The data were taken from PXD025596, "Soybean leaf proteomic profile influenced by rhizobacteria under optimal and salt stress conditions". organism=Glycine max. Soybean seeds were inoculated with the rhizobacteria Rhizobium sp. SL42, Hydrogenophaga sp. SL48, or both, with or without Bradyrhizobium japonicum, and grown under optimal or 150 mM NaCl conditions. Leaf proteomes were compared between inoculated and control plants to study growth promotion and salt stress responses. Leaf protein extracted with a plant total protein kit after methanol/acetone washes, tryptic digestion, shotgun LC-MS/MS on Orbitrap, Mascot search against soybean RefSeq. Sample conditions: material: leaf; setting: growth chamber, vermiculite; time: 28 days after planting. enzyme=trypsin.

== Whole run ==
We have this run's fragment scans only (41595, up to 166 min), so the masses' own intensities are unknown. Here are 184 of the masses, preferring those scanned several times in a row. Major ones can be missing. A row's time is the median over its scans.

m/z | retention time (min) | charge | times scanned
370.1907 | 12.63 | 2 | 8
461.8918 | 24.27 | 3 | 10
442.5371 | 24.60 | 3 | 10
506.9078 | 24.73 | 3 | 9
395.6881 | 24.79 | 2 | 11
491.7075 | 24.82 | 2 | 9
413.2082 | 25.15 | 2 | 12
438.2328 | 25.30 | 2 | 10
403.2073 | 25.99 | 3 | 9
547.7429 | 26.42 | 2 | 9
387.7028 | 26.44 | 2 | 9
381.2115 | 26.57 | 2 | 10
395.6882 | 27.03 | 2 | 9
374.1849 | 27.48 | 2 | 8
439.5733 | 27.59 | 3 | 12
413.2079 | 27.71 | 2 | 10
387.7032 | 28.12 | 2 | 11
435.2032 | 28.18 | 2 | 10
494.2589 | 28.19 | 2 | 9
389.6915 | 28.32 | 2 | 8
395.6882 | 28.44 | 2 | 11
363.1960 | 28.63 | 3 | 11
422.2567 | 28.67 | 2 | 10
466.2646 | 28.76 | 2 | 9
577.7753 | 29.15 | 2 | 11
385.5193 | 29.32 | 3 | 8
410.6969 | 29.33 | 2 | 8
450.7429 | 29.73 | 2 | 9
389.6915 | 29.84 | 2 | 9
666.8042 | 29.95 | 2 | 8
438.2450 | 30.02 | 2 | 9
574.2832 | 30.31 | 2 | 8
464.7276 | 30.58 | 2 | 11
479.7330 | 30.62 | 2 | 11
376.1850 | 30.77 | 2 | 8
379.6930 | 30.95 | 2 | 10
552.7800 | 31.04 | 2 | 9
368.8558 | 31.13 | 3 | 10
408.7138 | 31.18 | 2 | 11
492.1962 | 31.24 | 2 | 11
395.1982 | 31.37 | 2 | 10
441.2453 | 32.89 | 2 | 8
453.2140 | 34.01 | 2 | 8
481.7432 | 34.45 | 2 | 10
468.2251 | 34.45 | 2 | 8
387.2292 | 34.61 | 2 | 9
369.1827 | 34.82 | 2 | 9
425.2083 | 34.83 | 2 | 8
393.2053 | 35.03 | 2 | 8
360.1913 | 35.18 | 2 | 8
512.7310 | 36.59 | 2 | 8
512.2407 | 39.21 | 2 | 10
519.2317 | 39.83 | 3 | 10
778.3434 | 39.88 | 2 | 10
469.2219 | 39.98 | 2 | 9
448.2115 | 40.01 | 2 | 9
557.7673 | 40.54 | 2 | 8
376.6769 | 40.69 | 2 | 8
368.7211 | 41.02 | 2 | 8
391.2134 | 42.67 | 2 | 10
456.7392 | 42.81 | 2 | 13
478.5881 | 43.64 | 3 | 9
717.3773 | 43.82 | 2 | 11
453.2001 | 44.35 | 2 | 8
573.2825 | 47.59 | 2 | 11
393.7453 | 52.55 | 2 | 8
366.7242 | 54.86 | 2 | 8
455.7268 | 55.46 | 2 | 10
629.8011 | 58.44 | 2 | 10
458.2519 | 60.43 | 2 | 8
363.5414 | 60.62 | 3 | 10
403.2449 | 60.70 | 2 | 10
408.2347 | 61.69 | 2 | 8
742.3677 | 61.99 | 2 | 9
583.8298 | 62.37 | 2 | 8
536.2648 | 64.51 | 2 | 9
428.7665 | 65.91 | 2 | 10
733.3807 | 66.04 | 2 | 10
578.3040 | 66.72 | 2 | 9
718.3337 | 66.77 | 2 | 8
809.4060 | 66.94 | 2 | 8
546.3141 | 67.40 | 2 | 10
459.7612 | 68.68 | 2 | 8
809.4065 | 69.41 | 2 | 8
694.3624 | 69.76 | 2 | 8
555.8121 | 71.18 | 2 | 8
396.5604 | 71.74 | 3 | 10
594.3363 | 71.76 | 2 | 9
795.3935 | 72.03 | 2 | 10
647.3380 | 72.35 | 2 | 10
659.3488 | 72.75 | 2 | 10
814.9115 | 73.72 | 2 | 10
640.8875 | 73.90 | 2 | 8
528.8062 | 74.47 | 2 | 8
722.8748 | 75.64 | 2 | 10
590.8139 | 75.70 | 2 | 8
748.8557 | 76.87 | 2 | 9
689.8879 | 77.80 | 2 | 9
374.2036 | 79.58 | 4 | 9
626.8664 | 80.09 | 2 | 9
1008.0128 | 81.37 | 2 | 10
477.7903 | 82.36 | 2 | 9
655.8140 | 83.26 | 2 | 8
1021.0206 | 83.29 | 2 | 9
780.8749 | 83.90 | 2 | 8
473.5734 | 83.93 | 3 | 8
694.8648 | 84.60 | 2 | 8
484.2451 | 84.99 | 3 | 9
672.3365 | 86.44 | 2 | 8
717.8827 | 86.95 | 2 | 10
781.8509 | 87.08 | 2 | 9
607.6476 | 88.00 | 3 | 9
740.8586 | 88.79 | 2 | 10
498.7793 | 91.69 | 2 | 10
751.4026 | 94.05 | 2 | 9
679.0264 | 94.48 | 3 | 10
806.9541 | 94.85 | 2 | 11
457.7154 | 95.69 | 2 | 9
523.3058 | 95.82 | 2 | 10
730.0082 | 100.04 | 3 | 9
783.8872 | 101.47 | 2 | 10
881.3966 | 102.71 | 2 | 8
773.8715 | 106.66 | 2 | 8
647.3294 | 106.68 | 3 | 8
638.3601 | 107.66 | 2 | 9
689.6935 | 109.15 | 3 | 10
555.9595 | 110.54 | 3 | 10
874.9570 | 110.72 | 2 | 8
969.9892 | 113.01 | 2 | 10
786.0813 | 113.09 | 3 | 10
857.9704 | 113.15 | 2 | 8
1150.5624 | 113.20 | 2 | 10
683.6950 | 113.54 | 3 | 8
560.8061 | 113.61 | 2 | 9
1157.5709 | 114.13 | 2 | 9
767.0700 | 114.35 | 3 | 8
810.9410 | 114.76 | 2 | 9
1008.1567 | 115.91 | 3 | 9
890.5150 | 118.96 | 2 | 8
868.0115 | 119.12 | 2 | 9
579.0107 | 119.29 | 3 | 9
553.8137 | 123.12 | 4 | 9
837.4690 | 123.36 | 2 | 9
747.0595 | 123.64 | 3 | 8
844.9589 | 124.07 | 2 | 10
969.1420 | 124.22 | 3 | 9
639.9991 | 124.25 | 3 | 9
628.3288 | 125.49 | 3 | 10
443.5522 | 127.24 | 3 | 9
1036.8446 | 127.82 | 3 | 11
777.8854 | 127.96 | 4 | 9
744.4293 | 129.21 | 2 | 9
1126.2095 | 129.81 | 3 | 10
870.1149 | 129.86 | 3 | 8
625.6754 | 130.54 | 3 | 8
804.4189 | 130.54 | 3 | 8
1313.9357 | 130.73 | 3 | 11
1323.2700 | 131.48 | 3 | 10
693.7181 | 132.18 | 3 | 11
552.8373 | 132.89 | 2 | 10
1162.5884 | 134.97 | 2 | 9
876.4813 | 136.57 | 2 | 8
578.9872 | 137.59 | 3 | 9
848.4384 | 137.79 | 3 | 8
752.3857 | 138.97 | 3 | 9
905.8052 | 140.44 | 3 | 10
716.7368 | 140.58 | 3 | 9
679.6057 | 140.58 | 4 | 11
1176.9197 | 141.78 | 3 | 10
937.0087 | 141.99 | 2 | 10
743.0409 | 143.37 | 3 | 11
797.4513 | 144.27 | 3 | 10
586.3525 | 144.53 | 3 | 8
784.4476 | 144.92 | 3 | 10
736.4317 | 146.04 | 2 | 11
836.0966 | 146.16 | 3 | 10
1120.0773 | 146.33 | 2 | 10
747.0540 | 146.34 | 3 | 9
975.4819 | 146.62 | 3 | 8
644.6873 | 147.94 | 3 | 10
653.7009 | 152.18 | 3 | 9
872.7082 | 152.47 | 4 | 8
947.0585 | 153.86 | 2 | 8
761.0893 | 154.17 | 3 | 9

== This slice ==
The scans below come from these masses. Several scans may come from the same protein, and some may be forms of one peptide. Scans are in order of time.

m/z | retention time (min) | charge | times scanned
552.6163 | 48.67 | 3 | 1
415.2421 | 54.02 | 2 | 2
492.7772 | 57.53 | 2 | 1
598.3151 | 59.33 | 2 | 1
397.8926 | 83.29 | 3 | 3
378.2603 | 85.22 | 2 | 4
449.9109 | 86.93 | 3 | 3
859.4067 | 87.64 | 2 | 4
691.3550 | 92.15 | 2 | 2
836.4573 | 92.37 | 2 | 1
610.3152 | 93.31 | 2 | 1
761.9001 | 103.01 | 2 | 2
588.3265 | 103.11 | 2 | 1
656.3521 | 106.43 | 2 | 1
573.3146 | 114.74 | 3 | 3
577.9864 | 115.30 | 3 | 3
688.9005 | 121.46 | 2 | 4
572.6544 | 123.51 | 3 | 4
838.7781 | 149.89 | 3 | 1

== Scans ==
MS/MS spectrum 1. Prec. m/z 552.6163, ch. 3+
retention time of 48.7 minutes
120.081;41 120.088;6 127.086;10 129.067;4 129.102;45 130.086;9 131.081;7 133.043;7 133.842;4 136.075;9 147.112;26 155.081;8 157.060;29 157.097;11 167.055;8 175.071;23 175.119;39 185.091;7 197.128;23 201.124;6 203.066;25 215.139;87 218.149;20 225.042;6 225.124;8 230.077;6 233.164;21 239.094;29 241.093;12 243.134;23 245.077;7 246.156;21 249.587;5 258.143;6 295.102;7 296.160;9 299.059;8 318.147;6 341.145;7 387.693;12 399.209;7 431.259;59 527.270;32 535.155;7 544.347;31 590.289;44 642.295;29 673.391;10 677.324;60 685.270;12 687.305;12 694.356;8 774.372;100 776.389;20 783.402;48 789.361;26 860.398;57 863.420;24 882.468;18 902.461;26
Assigned peaks: 175.12 = y1 +R, 246.16 = y2 +A, 590.29 = y6, 677.32 = y7 +S, 774.37 = y8 +P, 387.69 = y8++, 783.40 = b9, 882.47 = b10 +V, 694.36 = b8-H2O, 258.14 = internal SAV, 341.15 = internal GPAD
Call: KVGPADGSAVPSGASEAR
Assignment confidence: fairly high, 90%
Probably co-isolated: EIAFDQHSR (2+, m/z 551.77): 243.13 = b2, 399.21 = y3, 527.27 = y4, 642.30 = y5, 789.36 = y6, 860.40 = y7

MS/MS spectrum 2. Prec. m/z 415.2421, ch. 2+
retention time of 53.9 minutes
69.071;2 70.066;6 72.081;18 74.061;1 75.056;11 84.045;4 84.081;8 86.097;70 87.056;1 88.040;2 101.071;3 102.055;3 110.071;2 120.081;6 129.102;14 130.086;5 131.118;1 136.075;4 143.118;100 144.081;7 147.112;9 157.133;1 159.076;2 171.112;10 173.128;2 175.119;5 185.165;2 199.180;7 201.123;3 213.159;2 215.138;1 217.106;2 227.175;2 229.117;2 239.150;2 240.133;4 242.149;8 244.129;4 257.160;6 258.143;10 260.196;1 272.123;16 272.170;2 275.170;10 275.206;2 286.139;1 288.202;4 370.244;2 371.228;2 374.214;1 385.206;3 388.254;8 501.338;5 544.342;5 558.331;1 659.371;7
Assigned peaks: 147.11 = y1 +K, 275.17 = y2 +Q, 388.25 = y3 +I, 544.34 = y5 +GV, 659.37 = y6 +D, 171.11 = b2 +GI, 286.14 = b3 +D, 129.10 = y1-H2O, 130.09 = y1-NH3, 257.16 = y2-H2O, 370.24 = y3-H2O, 371.23 = y3-NH3, 143.12 = a2, 258.14 = a3, 185.17 = internal VI-CO, 201.12 = internal ID-CO, 213.16 = internal VI, 229.12 = internal ID, 242.15 = internal IQ, 272.12 = internal DGV, 385.21 = internal IDGV, 72.08 = imm(V), 84.05 = imm(Q-NH3), 84.08 = imm(K-NH3), 86.10 = imm(L/I), 88.04 = imm(D), 101.07 = imm(Q)
Call: GIDGVIQK
Assignment confidence: high, 98%

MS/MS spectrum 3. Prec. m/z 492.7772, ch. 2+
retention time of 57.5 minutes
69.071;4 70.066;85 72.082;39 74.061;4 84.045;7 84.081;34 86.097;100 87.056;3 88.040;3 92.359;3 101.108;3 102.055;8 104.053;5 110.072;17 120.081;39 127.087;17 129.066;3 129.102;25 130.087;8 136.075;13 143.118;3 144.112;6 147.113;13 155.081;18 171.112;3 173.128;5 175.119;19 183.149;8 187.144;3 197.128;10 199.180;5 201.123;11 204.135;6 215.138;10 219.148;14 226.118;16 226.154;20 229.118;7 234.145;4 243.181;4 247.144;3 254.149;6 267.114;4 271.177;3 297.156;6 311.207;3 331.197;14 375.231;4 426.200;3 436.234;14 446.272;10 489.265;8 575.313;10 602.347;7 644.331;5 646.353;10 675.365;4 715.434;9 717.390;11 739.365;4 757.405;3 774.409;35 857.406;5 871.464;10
Assigned peaks: 175.12 = y1 +R, 375.23 = y3 +SI, 446.27 = y4 +A, 575.31 = y5 +E, 646.35 = y6 +A, 717.39 = y7 +A, 774.41 = y8 +G, 871.46 = y9 +P, 436.23 = y9++, 271.18 = y2-NH3, 183.15 = a2, 127.09 = internal PG-CO, 129.07 = internal GA, 155.08 = internal PG, 173.13 = internal SI-CO, 201.12 = internal SI, 226.12 = internal PGA, 297.16 = internal PGAA, 426.20 = internal PGAAE, 70.07 = imm(P), 84.05 = imm(E-H2O), 86.10 = imm(L/I), 102.06 = imm(E)
Call: IPGAAEASIR
Assignment confidence: high, 99%

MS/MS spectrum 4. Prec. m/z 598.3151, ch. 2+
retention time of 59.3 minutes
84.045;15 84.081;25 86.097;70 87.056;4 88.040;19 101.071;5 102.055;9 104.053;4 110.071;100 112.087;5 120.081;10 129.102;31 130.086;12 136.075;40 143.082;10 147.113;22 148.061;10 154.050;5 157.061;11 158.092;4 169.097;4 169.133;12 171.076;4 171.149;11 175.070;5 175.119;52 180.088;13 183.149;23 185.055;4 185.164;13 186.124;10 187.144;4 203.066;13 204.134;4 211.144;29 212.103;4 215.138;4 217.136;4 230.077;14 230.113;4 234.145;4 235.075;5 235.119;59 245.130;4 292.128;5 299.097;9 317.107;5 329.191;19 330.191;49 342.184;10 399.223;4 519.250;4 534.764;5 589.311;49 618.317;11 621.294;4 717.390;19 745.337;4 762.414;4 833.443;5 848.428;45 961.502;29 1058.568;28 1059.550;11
Assigned peaks: 175.12 = y1 +R, 519.25 = y5, 618.32 = y6 +V, 717.39 = y7 +V, 848.43 = y8 +M, 961.50 = y9 +L, 1058.57 = y10 +P, 235.12 = b2 +HP, 158.09 = y1-NH3, 330.19 = b3-H2O, 589.31 = prec-H2O++, 183.15 = internal PL-CO, 211.14 = internal PL, 212.10 = internal GTA-H2O, 217.14 = internal LM-CO, 230.11 = internal GTA, 245.13 = internal LM, 342.18 = internal PLM, 86.10 = imm(L/I), 88.04 = imm(D), 104.05 = imm(M), 110.07 = imm(H), 112.09 = imm(R-NH3)
Call: HPLMVVGTADR
Assignment confidence: high, 99%

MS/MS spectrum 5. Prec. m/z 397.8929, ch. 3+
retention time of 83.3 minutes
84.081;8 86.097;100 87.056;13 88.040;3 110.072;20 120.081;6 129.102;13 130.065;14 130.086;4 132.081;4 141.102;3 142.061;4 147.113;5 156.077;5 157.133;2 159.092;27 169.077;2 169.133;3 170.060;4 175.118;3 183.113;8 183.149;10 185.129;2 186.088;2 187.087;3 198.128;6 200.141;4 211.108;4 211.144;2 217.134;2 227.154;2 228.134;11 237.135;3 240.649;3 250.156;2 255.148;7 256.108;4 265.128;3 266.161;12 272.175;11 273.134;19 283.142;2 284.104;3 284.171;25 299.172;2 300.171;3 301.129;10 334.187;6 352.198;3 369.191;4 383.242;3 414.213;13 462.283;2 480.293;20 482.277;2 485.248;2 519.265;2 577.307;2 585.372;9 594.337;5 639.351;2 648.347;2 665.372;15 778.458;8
Assigned peaks: 147.11 = y1 +K, 284.17 = y2 +H, 383.24 = y3 +V, 480.29 = y4 +P, 240.65 = y4++, 594.34 = y5 +N, 665.37 = y6 +A, 778.46 = y7 +L, 228.13 = b2 +IN, 414.21 = b3 +W, 129.10 = y1-H2O, 130.09 = y1-NH3, 266.16 = y2-H2O, 462.28 = y4-H2O, 577.31 = y5-NH3, 648.35 = y6-NH3, 211.11 = b2-NH3, 200.14 = a2, 157.13 = internal LA-CO, 185.13 = internal LA, 186.09 = internal AN, 237.14 = internal VH, 272.18 = internal WL-CO, 273.13 = internal NW-CO, 283.14 = internal ANP, 299.17 = internal LAN, 300.17 = internal WL, 301.13 = internal NW, 334.19 = internal PVH, 485.25 = internal NWLA, 84.08 = imm(K-NH3), 86.10 = imm(L/I), 87.06 = imm(N), 110.07 = imm(H), 159.09 = imm(W)
Call: INWLANPVHK
Assignment confidence: high, 99%

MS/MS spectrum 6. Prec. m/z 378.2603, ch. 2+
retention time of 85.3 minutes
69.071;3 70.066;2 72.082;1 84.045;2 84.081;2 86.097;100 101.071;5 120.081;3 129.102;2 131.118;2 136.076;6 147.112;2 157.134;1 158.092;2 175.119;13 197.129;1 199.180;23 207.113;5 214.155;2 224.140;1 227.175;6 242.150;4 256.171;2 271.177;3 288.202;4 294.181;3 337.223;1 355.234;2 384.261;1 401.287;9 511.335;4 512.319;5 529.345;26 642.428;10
Assigned peaks: 175.12 = y1 +R, 288.20 = y2 +L, 401.29 = y3 +L, 529.35 = y5 +AG, 642.43 = y6 +I, 227.18 = b2 +LI, 355.23 = b4 +AG, 158.09 = y1-NH3, 271.18 = y2-NH3, 384.26 = y3-NH3, 512.32 = y5-NH3, 337.22 = b4-H2O, 199.18 = a2, 242.15 = internal IAG, 86.10 = imm(L/I)
Call: LIAGLLR
Assignment confidence: very low, 30%
Alternatives: LIALGLR - very low, 25%; IIIGIAR - very low, 10%

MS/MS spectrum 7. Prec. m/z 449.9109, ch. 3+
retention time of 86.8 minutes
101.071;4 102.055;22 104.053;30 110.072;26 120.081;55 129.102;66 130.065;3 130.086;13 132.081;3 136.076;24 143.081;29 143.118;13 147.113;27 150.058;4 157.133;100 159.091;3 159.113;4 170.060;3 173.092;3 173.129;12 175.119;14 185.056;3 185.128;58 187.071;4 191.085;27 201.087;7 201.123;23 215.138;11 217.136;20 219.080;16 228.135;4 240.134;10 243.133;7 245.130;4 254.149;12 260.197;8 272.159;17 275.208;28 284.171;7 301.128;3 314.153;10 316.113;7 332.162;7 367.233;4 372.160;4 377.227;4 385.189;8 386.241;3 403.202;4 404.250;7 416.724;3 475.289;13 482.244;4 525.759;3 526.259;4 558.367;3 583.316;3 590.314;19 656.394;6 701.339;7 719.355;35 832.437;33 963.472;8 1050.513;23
Assigned peaks: 147.11 = y1 +K, 275.21 = y2 +K, 404.25 = y3 +E, 475.29 = y4 +A, 590.31 = y5 +D, 719.36 = y6 +E, 832.44 = y7 +I, 416.72 = y7++, 963.47 = y8 +M, 482.24 = y8++, 1050.51 = y9 +S, 525.76 = y9++, 185.13 = b2 +IA, 129.10 = y1-H2O, 130.09 = y1-NH3, 386.24 = y3-H2O, 701.34 = y6-H2O, 367.23 = b4-H2O, 157.13 = a2, 173.09 = internal AE-CO, 173.13 = internal LS-CO, 187.07 = internal DA, 191.09 = internal SM-CO, 201.09 = internal AE, 201.12 = internal LS, 215.14 = internal IE-CO, 217.14 = internal MI-CO, 219.08 = internal SM, 243.13 = internal IE, 245.13 = internal MI, 254.15 = internal ALS-H2O, 272.16 = internal ALS, 314.15 = internal LSM-H2O, 316.11 = internal EDA, 332.16 = internal LSM, 403.20 = internal ALSM, 102.06 = imm(E), 104.05 = imm(M)
Call: IALSMIEDAEKK
Assignment confidence: high, 99%

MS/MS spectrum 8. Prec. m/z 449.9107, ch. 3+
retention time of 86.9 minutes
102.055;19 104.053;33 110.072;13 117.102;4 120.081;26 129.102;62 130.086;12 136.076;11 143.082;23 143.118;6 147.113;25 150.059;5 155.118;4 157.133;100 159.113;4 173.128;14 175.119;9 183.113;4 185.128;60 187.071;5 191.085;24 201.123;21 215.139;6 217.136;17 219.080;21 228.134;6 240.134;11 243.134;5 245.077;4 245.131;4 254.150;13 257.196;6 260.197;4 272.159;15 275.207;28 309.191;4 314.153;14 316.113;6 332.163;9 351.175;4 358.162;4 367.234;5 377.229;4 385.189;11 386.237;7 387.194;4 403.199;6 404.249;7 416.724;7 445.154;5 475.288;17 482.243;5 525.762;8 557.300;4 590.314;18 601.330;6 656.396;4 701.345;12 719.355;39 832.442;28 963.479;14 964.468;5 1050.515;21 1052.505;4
Same precursor as scan 7 and at about the same time. Recurring here: scan 7's y5, y6, y7, y7++, y8, y8++, y9 and y9++.
Assigned peaks: 147.11 = y1 +K, 275.21 = y2 +K, 404.25 = y3 +E, 475.29 = y4 +A, 590.31 = y5 +D, 719.36 = y6 +E, 832.44 = y7 +I, 416.72 = y7++, 963.48 = y8 +M, 482.24 = y8++, 1050.52 = y9 +S, 525.76 = y9++, 185.13 = b2 +IA, 129.10 = y1-H2O, 130.09 = y1-NH3, 257.20 = y2-H2O, 386.24 = y3-H2O, 701.35 = y6-H2O, 351.18 = y6-H2O++, 367.23 = b4-H2O, 157.13 = a2, 173.13 = internal LS-CO, 183.11 = internal LS-H2O, 187.07 = internal DA, 191.09 = internal SM-CO, 201.12 = internal LS, 215.14 = internal IE-CO, 217.14 = internal MI-CO, 219.08 = internal SM, 243.13 = internal IE, 245.08 = internal ED, 245.13 = internal MI, 254.15 = internal ALS-H2O, 272.16 = internal ALS, 314.15 = internal LSM-H2O, 316.11 = internal EDA, 332.16 = internal LSM, 358.16 = internal IED, 403.20 = internal ALSM, 445.15 = internal EDAE, 102.06 = imm(E), 104.05 = imm(M)
Call: IALSMIEDAEKK
Assignment confidence: high, 99%

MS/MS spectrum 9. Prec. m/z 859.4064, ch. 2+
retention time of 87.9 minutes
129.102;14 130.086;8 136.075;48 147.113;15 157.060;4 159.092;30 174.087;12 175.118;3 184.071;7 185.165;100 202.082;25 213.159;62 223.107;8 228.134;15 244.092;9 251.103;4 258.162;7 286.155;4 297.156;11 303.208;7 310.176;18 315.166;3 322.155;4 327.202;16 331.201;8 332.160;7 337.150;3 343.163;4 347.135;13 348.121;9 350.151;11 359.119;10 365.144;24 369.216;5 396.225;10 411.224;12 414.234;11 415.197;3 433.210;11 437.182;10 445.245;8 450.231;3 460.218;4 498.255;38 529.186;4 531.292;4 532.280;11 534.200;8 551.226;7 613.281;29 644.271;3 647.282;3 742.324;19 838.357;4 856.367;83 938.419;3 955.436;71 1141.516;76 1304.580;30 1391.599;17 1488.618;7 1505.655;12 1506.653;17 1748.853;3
Assigned peaks: 147.11 = y1 +K, 310.18 = y2 +Y, 411.22 = y3 +T, 498.26 = y4 +S, 613.28 = y5 +D, 742.32 = y6 +E, 856.37 = y7 +N, 955.44 = y8 +V, 1141.52 = y9 +W, 1304.58 = y10 +Y, 1391.60 = y11 +S, 1505.66 = y12 +N, 213.16 = b2 +VL, 327.20 = b3 +N, 414.23 = b4 +S, 129.10 = y1-H2O, 130.09 = y1-NH3, 838.36 = y7-H2O, 1488.62 = y12-NH3, 396.23 = b4-H2O, 185.17 = a2, 174.09 = internal NS-CO, 184.07 = internal NS-H2O, 202.08 = internal NS, 223.11 = internal SY-CO, 228.13 = internal LN, 244.09 = internal NE, 251.10 = internal SY, 258.16 = internal WV-CO, 286.16 = internal WV, 297.16 = internal LNS-H2O, 315.17 = internal LNS, 322.16 = internal YW-CO, 343.16 = internal VNE, 347.14 = internal NSY-H2O, 350.15 = internal YW, 359.12 = internal NED, 365.14 = internal NSY, 437.18 = internal SYW, 551.23 = internal NSYW, 136.08 = imm(Y), 159.09 = imm(W), 1506.65 = y12 isotope
Call: VLNSYWVNEDSTYK
Assignment confidence: high, 99%

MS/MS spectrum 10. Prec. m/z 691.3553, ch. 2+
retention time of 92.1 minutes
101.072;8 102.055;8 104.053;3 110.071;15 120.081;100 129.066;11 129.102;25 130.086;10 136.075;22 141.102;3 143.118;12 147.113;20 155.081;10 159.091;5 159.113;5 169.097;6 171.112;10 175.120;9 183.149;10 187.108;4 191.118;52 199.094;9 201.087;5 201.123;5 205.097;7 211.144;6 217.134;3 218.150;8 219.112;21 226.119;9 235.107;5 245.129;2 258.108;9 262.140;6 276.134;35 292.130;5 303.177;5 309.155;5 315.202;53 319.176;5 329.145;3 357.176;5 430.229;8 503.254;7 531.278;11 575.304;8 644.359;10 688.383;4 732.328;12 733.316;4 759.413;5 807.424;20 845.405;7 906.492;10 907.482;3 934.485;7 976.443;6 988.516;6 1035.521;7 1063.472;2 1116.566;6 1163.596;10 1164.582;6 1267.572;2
Assigned peaks: 147.11 = y1 +K, 218.15 = y2 +A, 315.20 = y3 +P, 430.23 = y4 +D, 531.28 = y5 +T, 644.36 = y6 +L, 807.42 = y7 +Y, 906.49 = y8 +V, 1163.60 = y11 +GAE, 219.11 = b2 +AF, 276.13 = b3 +G, 129.10 = y1-H2O, 130.09 = y1-NH3, 201.12 = y2-NH3, 191.12 = a2, 101.07 = internal GA-CO, 129.07 = internal GA, 141.10 = internal PA-CO, 169.10 = internal PA, 201.09 = internal AE, 205.10 = internal FG, 258.11 = internal GAE, 357.18 = internal GAEV, 102.06 = imm(E), 120.08 = imm(F), 136.08 = imm(Y)
Call: AFGAEVYLTDPAK
Assignment confidence: high, 99%
Probably co-isolated: IGFSMINDAEQR (2+, m/z 690.83): 171.11 = b2, 175.12 = y1, 303.18 = y2, 503.25 = y4, 732.33 = y6, 845.41 = y7, 1267.57 = y11

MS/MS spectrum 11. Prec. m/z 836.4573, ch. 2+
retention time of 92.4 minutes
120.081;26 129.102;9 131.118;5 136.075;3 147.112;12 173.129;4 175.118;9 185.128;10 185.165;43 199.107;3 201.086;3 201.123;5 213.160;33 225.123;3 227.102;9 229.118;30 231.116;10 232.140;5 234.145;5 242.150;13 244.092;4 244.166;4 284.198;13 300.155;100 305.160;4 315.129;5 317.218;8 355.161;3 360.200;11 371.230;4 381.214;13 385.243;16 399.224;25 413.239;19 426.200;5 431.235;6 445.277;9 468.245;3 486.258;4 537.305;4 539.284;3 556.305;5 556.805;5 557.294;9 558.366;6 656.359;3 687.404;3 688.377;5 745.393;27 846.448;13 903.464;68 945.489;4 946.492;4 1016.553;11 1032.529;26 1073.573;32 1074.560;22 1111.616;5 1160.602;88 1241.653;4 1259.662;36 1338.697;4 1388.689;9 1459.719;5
Assigned peaks: 175.12 = y1 +R, 232.14 = y2 +G, 360.20 = y4 +GA, 431.24 = y5 +A, 688.38 = y8 +GSI, 745.39 = y9 +G, 846.45 = y10 +T, 903.46 = y11 +G, 1016.55 = y12 +I, 1073.57 = y13 +G, 1160.60 = y14 +S, 1259.66 = y15 +V, 229.12 = b2 +ID, 300.16 = b3 +A, 413.24 = b4 +L, 656.36 = b7 +VSG, 201.12 = a2, 385.24 = a4, 185.13 = internal AL, 185.17 = internal LV-CO, 213.16 = internal LV, 242.15 = internal IAG, 284.20 = internal ALV, 371.23 = internal ALVS, 399.22 = internal DALV
Call: IDALVSGIGTGGSIAGAGR
Assignment confidence: high, 99%

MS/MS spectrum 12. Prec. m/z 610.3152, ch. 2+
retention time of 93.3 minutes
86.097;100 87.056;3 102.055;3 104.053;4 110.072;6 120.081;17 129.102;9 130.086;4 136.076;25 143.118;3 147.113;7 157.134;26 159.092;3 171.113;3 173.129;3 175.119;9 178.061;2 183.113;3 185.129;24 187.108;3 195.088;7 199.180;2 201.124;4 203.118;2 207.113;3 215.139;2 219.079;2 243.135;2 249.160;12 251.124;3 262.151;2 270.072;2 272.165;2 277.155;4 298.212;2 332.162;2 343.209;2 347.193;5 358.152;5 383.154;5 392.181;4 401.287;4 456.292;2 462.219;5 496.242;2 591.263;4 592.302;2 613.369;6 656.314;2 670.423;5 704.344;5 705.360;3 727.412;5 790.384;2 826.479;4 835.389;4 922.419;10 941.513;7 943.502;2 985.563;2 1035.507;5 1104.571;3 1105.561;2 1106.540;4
Relative to scan 8, this peptide measures about 128.09 Da lighter. Recurring here: scan 8's b2 and y1. Shifted by that mass: scan 8's y4 to 347.19 (y3 here), y5 to 462.22 (y4 here), y6 to 591.26 (y5 here), y7 to 704.34 (y6 here), y8 to 835.39 (y7 here).
Assigned peaks: 147.11 = y1 +K, 347.19 = y3 +AE, 462.22 = y4 +D, 591.26 = y5 +E, 704.34 = y6 +I, 835.39 = y7 +M, 922.42 = y8 +S, 1035.51 = y9 +L, 1106.54 = y10 +A, 185.13 = b2 +IA, 298.21 = b3 +L, 129.10 = y1-H2O, 130.09 = y1-NH3, 157.13 = a2, 173.13 = internal LS-CO, 183.11 = internal LS-H2O, 201.12 = internal LS, 215.14 = internal IE-CO, 219.08 = internal SM, 243.14 = internal IE, 332.16 = internal LSM, 86.10 = imm(L/I), 102.06 = imm(E), 104.05 = imm(M)
Call: IALSMIEDAEK
Assignment confidence: high, 99%
Probably co-isolated: IYDVNPDILR (2+, m/z 609.33): 175.12 = y1, 277.16 = b2, 392.18 = b3, 401.29 = y3, 613.37 = y5, 727.41 = y6, 826.48 = y7, 1104.57 = y9

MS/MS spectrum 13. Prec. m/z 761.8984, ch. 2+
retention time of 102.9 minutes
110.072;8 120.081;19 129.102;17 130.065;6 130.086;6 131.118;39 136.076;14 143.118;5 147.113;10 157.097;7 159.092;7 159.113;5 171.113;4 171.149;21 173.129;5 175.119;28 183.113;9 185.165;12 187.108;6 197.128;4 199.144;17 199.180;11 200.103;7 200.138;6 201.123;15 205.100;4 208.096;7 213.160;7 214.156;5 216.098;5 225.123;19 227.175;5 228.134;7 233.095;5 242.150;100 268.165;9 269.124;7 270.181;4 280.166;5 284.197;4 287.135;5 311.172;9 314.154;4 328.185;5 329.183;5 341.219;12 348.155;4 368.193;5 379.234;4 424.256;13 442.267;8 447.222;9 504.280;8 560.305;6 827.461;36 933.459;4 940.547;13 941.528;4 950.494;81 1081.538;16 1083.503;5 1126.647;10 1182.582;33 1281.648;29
Assigned peaks: 175.12 = y1 +R, 504.28 = y4 +SLE, 950.49 = y8, 1081.54 = y9 +M, 1182.58 = y10 +T, 1281.65 = y11 +V, 242.15 = b2 +LQ, 341.22 = b3 +V, 442.27 = b4 +T, 287.14 = y2-NH3, 933.46 = y8-NH3, 225.12 = b2-NH3, 424.26 = b4-H2O, 214.16 = a2, 159.11 = internal VS-CO, 173.13 = internal VT-CO, 183.11 = internal VT-H2O, 187.11 = internal VS, 200.14 = internal QV-CO, 201.12 = internal VT, 205.10 = internal TM-CO, 228.13 = internal QV, 233.10 = internal TM, 311.17 = internal QVT-H2O, 329.18 = internal QVT, 348.16 = internal PSY, 447.22 = internal PSYV, 136.08 = imm(Y)
Call: LQVTMPSYVSLER
Assignment confidence: high, 99%

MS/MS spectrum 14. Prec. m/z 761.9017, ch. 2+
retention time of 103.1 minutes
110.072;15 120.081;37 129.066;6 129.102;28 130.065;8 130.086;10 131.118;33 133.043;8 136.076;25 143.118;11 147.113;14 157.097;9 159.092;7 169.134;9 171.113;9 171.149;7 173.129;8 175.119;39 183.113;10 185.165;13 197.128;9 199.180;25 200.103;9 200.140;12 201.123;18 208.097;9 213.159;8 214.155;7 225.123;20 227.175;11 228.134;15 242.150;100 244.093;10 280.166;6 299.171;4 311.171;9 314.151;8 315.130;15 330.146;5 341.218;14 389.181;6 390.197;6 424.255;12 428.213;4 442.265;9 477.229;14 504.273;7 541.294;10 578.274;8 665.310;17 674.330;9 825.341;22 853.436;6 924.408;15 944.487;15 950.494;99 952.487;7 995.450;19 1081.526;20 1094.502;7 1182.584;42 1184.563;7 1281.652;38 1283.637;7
Same precursor as scan 13 and at about the same time. Recurring here: that scan's b3, b4, y1, y4, y8, y9, y10 and y11.
Assigned peaks: 175.12 = y1 +R, 504.27 = y4 +SLE, 853.44 = y7 +SYV, 950.49 = y8 +P, 1081.53 = y9 +M, 1182.58 = y10 +T, 1281.65 = y11 +V, 242.15 = b2 +LQ, 341.22 = b3 +V, 442.27 = b4 +T, 225.12 = b2-NH3, 424.26 = b4-H2O, 214.16 = a2, 173.13 = internal VT-CO, 183.11 = internal VT-H2O, 200.14 = internal QV-CO, 201.12 = internal VT, 228.13 = internal QV, 330.15 = internal TMP, 136.08 = imm(Y)
Call: LQVTMPSYVSLER
Assignment confidence: high, 99%

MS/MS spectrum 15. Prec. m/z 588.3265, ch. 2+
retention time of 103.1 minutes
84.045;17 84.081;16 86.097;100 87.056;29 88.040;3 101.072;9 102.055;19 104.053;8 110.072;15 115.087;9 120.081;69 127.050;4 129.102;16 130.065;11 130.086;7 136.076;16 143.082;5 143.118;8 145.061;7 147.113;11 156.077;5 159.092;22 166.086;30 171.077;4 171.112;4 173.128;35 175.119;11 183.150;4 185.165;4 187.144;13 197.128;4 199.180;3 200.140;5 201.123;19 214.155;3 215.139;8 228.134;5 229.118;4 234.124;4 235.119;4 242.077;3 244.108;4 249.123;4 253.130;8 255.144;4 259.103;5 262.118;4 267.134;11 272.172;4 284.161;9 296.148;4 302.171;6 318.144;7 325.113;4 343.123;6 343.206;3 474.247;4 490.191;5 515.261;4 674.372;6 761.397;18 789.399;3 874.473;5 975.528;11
Assigned peaks: 175.12 = y1 +R, 272.17 = y2 +P, 343.21 = y3 +A, 474.25 = y4 +M, 761.40 = y7 +SSL, 874.47 = y8 +L, 975.53 = y9 +T, 201.12 = b2 +SI, 302.17 = b3 +T, 255.14 = y2-NH3, 284.16 = b3-H2O, 173.13 = a2, 86.10 = imm(L/I), 104.05 = imm(M)
Call: SITLSSLMAPR
Assignment confidence: high, 99%

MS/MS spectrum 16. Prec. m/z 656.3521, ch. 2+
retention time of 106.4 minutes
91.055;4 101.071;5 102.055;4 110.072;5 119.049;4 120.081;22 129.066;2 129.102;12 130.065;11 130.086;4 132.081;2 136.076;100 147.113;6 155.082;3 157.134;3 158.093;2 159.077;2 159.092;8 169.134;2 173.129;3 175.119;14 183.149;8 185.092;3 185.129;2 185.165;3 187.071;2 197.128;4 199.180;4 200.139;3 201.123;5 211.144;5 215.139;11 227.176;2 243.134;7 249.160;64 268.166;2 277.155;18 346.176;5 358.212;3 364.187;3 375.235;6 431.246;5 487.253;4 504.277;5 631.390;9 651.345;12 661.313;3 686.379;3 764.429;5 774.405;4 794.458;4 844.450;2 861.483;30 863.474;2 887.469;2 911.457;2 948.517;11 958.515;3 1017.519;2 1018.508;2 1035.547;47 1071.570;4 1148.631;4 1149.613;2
Assigned peaks: 175.12 = y1 +R, 375.24 = y3 +SI, 504.28 = y4 +E, 651.35 = y5 +F, 764.43 = y6 +L, 861.48 = y7 +P, 431.25 = y7++, 948.52 = y8 +S, 1035.55 = y9 +S, 1148.63 = y10 +L, 277.16 = b2 +YL, 364.19 = b3 +S, 158.09 = y1-NH3, 358.21 = y3-NH3, 487.25 = y4-NH3, 844.45 = y7-NH3, 346.18 = b3-H2O, 249.16 = a2, 173.13 = internal LS-CO, 183.15 = internal PL-CO, 185.09 = internal SP, 201.12 = internal LS, 211.14 = internal PL, 102.06 = imm(E), 120.08 = imm(F), 136.08 = imm(Y)
Call: YLSSPLFESIR
Assignment confidence: high, 99%

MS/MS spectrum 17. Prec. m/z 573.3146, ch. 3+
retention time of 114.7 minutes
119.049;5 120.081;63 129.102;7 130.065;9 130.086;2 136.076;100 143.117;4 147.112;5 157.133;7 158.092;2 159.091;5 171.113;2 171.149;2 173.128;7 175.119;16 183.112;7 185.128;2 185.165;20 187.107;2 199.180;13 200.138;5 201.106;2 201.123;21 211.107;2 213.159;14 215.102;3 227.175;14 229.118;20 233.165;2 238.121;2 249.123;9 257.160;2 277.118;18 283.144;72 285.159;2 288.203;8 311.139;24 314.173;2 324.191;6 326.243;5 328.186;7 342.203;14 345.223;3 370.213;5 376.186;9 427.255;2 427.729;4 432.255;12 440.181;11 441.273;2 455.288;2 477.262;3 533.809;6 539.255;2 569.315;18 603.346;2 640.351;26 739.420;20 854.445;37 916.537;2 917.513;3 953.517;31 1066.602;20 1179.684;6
Assigned peaks: 175.12 = y1 +R, 345.22 = y3 +AV, 432.26 = y4 +S, 569.32 = y5 +H, 285.16 = y5++, 640.35 = y6 +A, 739.42 = y7 +V, 370.21 = y7++, 854.45 = y8 +D, 427.73 = y8++, 953.52 = y9 +V, 477.26 = y9++, 1066.60 = y10 +L, 533.81 = y10++, 1179.68 = y11 +I, 311.14 = b2 +YF, 440.18 = b3 +E, 539.26 = b4 +V, 158.09 = y1-NH3, 257.16 = y2-NH3, 283.14 = a2, 143.12 = internal VA-CO, 171.11 = internal VA, 185.17 = internal VI-CO, 187.11 = internal VD-CO, 199.18 = internal IL-CO, 201.12 = internal EV-CO, 211.11 = internal EV-H2O, 213.16 = internal VI, 215.10 = internal VD, 227.18 = internal IL, 229.12 = internal EV, 249.12 = internal FE-CO, 277.12 = internal FE, 314.17 = internal VDV, 324.19 = internal EVI-H2O, 326.24 = internal VIL, 328.19 = internal LVD, 342.20 = internal EVI, 376.19 = internal FEV, 427.26 = internal LVDV, 441.27 = internal ILVD, 455.29 = internal EVIL, 120.08 = imm(F), 136.08 = imm(Y)
Call: YFEVILVDVAHSAVR
Assignment confidence: high, 99%

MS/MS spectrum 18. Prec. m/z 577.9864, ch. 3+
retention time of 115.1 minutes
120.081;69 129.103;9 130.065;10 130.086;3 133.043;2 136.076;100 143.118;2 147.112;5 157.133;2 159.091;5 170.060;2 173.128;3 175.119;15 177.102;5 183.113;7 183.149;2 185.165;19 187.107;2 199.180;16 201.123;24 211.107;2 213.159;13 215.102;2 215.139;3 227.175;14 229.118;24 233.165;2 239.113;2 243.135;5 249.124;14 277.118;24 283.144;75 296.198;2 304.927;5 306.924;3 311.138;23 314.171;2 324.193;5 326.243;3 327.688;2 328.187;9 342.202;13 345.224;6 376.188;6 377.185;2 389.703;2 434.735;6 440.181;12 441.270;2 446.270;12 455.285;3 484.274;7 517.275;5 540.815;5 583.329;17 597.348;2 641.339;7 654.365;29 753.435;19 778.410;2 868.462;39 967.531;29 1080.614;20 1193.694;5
Assigned peaks: 175.12 = y1 +R, 345.22 = y3 +AV, 446.27 = y4 +T, 583.33 = y5 +H, 654.37 = y6 +A, 327.69 = y6++, 753.44 = y7 +V, 868.46 = y8 +D, 434.74 = y8++, 967.53 = y9 +V, 484.27 = y9++, 1080.61 = y10 +L, 540.82 = y10++, 1193.69 = y11 +I, 597.35 = y11++, 311.14 = b2 +YF, 440.18 = b3 +E, 283.14 = a2, 185.17 = internal VI-CO, 187.11 = internal VD-CO, 199.18 = internal IL-CO, 201.12 = internal EV-CO, 211.11 = internal EV-H2O, 213.16 = internal VI, 215.10 = internal VD, 227.18 = internal IL, 229.12 = internal EV, 239.11 = internal HT, 249.12 = internal FE-CO, 277.12 = internal FE, 314.17 = internal VDV, 324.19 = internal EVI-H2O, 326.24 = internal VIL, 328.19 = internal LVD, 342.20 = internal EVI, 376.19 = internal FEV, 441.27 = internal ILVD, 455.29 = internal EVIL, 120.08 = imm(F), 136.08 = imm(Y)
Call: YFEVILVDVAHTAVR
Assignment confidence: high, 99%

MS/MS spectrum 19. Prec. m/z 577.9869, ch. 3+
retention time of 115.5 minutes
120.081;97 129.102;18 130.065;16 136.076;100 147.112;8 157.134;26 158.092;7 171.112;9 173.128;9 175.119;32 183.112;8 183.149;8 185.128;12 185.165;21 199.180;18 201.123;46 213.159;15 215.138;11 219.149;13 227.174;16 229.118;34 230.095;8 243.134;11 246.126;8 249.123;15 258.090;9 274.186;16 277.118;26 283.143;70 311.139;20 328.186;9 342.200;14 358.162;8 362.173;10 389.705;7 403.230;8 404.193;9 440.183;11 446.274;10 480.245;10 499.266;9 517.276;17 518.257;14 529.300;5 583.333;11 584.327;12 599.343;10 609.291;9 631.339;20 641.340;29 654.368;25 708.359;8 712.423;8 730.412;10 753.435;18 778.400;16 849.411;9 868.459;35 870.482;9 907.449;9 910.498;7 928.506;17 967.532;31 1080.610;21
Same precursor as scan 18 and at about the same time. Shared peaks include scan 18's y1, y4, y5, y6, y7, y8, y9 and y10.
Assigned peaks: 175.12 = y1 +R, 274.19 = y2 +V, 446.27 = y4 +TA, 583.33 = y5 +H, 654.37 = y6 +A, 753.44 = y7 +V, 868.46 = y8 +D, 967.53 = y9 +V, 1080.61 = y10 +L, 311.14 = b2 +YF, 440.18 = b3 +E, 158.09 = y1-NH3, 283.14 = a2, 171.11 = internal VA, 185.17 = internal VI-CO, 199.18 = internal IL-CO, 201.12 = internal EV-CO, 213.16 = internal VI, 227.17 = internal IL, 229.12 = internal EV, 249.12 = internal FE-CO, 277.12 = internal FE, 328.19 = internal LVD, 342.20 = internal EVI, 120.08 = imm(F), 136.08 = imm(Y)
Call: YFEVILVDVAHTAVR
Assignment confidence: high, 99%

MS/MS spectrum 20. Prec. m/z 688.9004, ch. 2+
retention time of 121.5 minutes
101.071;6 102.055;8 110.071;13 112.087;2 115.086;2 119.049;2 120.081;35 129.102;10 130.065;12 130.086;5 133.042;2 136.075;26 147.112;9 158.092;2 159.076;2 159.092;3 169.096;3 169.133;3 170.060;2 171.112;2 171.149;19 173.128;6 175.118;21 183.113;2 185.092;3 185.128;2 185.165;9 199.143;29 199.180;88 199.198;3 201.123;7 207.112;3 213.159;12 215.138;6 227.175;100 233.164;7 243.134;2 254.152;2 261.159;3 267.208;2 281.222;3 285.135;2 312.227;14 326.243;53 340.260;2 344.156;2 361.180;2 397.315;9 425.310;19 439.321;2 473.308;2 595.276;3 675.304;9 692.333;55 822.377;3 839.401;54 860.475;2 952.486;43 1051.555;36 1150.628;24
Assigned peaks: 175.12 = y1 +R, 361.18 = y3 +GE, 595.28 = y5 +SF, 692.33 = y6 +P, 839.40 = y7 +F, 952.49 = y8 +I, 1051.56 = y9 +V, 1150.63 = y10 +V, 227.18 = b2 +LI, 326.24 = b3 +V, 425.31 = b4 +V, 158.09 = y1-NH3, 344.16 = y3-NH3, 675.30 = y6-NH3, 822.38 = y7-NH3, 199.18 = a2, 397.32 = a4, 171.15 = internal VV-CO, 185.09 = internal PS, 185.17 = internal IV-CO, 199.14 = internal VV, 213.16 = internal IV, 233.16 = internal IF-CO, 261.16 = internal IF, 312.23 = internal IVV, 102.06 = imm(E), 112.09 = imm(R-NH3), 120.08 = imm(F)
Call: LIVVIFPSFGER
Assignment confidence: high, 99%

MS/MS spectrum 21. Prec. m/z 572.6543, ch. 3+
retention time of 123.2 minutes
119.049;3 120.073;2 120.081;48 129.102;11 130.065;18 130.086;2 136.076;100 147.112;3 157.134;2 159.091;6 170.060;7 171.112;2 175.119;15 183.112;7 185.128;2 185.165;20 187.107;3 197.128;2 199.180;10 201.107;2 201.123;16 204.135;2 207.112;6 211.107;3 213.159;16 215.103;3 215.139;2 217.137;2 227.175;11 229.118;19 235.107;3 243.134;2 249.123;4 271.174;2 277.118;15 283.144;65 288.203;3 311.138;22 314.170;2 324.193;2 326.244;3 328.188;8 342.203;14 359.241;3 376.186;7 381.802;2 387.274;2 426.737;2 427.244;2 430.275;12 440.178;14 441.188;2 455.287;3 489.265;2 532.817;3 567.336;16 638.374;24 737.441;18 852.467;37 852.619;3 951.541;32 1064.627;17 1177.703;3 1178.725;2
Assigned peaks: 175.12 = y1 +R, 288.20 = y2 +I, 359.24 = y3 +A, 430.28 = y4 +A, 567.34 = y5 +H, 638.37 = y6 +A, 737.44 = y7 +V, 852.47 = y8 +D, 426.74 = y8++, 951.54 = y9 +V, 1064.63 = y10 +L, 532.82 = y10++, 1177.70 = y11 +I, 311.14 = b2 +YF, 440.18 = b3 +E, 271.17 = y2-NH3, 283.14 = a2, 157.13 = internal AI-CO, 171.11 = internal VA, 185.13 = internal AI, 185.17 = internal VI-CO, 187.11 = internal VD-CO, 199.18 = internal IL-CO, 201.12 = internal EV-CO, 211.11 = internal EV-H2O, 213.16 = internal VI, 215.10 = internal VD, 227.18 = internal IL, 229.12 = internal EV, 249.12 = internal FE-CO, 277.12 = internal FE, 314.17 = internal VDV, 324.19 = internal EVI-H2O, 326.24 = internal VIL, 328.19 = internal LVD, 342.20 = internal EVI, 376.19 = internal FEV, 455.29 = internal EVIL, 120.08 = imm(F), 136.08 = imm(Y)
Call: YFEVILVDVAHAAIR
Assignment confidence: high, 99%

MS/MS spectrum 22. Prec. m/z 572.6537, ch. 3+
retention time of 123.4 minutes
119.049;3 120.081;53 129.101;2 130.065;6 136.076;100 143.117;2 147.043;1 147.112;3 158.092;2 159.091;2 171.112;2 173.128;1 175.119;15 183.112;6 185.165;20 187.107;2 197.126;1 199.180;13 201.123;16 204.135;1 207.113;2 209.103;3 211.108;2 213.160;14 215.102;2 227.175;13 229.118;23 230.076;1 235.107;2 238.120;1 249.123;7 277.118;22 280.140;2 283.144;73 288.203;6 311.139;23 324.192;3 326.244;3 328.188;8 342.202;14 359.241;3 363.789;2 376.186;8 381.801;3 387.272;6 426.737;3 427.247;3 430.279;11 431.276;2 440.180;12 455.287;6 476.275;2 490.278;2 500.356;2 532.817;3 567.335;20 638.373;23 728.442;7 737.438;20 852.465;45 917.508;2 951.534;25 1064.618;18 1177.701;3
The same precursor as scan 21 and at about the same time. Shared peaks include scan 21's y6, y7, y8, y8++, y9, y10, y10++ and y11.
Assigned peaks: 175.12 = y1 +R, 288.20 = y2 +I, 359.24 = y3 +A, 430.28 = y4 +A, 567.34 = y5 +H, 638.37 = y6 +A, 737.44 = y7 +V, 852.47 = y8 +D, 426.74 = y8++, 951.53 = y9 +V, 476.28 = y9++, 1064.62 = y10 +L, 532.82 = y10++, 1177.70 = y11 +I, 311.14 = b2 +YF, 440.18 = b3 +E, 158.09 = y1-NH3, 283.14 = a2, 143.12 = internal VA-CO, 171.11 = internal VA, 185.17 = internal VI-CO, 187.11 = internal VD-CO, 199.18 = internal IL-CO, 201.12 = internal EV-CO, 209.10 = internal AH, 211.11 = internal EV-H2O, 213.16 = internal VI, 215.10 = internal VD, 227.18 = internal IL, 229.12 = internal EV, 249.12 = internal FE-CO, 277.12 = internal FE, 280.14 = internal AHA, 324.19 = internal EVI-H2O, 326.24 = internal VIL, 328.19 = internal LVD, 342.20 = internal EVI, 376.19 = internal FEV, 455.29 = internal EVIL, 120.08 = imm(F), 136.08 = imm(Y)
Call: YFEVILVDVAHAAIR
Assignment confidence: high, 99%

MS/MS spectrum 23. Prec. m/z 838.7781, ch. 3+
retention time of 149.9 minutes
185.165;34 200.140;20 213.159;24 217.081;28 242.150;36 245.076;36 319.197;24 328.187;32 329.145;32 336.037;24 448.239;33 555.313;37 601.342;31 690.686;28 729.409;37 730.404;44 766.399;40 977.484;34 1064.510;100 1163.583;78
Assigned peaks: 319.20 = y3 +TAK, 448.24 = y4 +E, 977.48 = y9, 1064.51 = y10 +S, 1163.58 = y11 +V, 213.16 = b2 +VL, 328.19 = b3 +D, 200.14 = y2-H2O, 185.17 = a2, 217.08 = internal SE, 242.15 = internal IQ, 245.08 = internal DE, 329.15 = internal DVN
Call: VLDVNLLDEVIQVSSEEAIETAK
Assignment confidence: fairly high, 90%

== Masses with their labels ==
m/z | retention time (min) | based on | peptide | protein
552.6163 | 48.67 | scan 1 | KVGPADGSAVPSGASEAR | Ribonuclease (I1K565)
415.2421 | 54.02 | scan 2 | GIDGVIQK | Cysteine synthase (I1LBI3)
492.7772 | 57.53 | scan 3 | IPGAAEASIR | Ribonuclease (I1K565)
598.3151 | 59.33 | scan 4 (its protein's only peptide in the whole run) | HPLMVVGTADR | Uncharacterized protein (I1JEL5) (rests on one peptide)
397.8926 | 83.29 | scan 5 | INWLANPVHK | a variant or close relative of Ribosomal protein L15 (I1K0S0)
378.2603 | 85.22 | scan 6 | LIAGLLR (only a guess) | -
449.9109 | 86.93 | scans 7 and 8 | IALSMIEDAEKK | Cysteine synthase (I1LBI3)
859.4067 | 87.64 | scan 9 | VLNSYWVNEDSTYK | Ribosomal protein L15 (I1K0S0)
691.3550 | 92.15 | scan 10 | AFGAEVYLTDPAK | Cysteine synthase (I1LBI3)
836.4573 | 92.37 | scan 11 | IDALVSGIGTGGSIAGAGR | a variant or close relative of Cysteine synthase (I1LBI3)
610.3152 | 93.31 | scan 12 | IALSMIEDAEK | Cysteine synthase (I1LBI3)
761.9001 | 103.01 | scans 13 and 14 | LQVTMPSYVSLER | Cysteine synthase (I1LBI3)
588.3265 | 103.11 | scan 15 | SITLSSLMAPR | Ribonuclease (I1K565)
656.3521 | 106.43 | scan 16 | YLSSPLFESIR | Cysteine synthase (I1LBI3)
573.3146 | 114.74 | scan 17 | YFEVILVDVAHSAVR | Ribosomal protein L15 (I1K0S0)
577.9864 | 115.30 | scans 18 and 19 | YFEVILVDVAHTAVR | a variant or close relative of Ribosomal protein L15 (I1K0S0)
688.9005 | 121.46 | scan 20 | LIVVIFPSFGER | Cysteine synthase (I1LBI3)
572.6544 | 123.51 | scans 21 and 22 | YFEVILVDVAHAAIR | a variant or close relative of Ribosomal protein L15 (I1K0S0)
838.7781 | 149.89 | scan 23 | VLDVNLLDEVIQVSSEEAIETAK | Cysteine synthase (I1LBI3)

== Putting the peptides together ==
- Scans 1, 3 and 15: 3 peptides of Ribonuclease (LOC100809534, I1K565). These scans cover residues 42-52, 152-161 and 461-478 of its 991 residues.
- Scans 2, 7, 8, 10, 11, 12, 13, 14, 16, 20 and 23: 9 peptides of Cysteine synthase (LOC100775420, I1LBI3) or of its close relatives.
- Scans 5, 9, 17, 18, 19, 21 and 22: 5 peptides of Ribosomal protein L15 (LOC100306052, I1K0S0) or of its close relatives.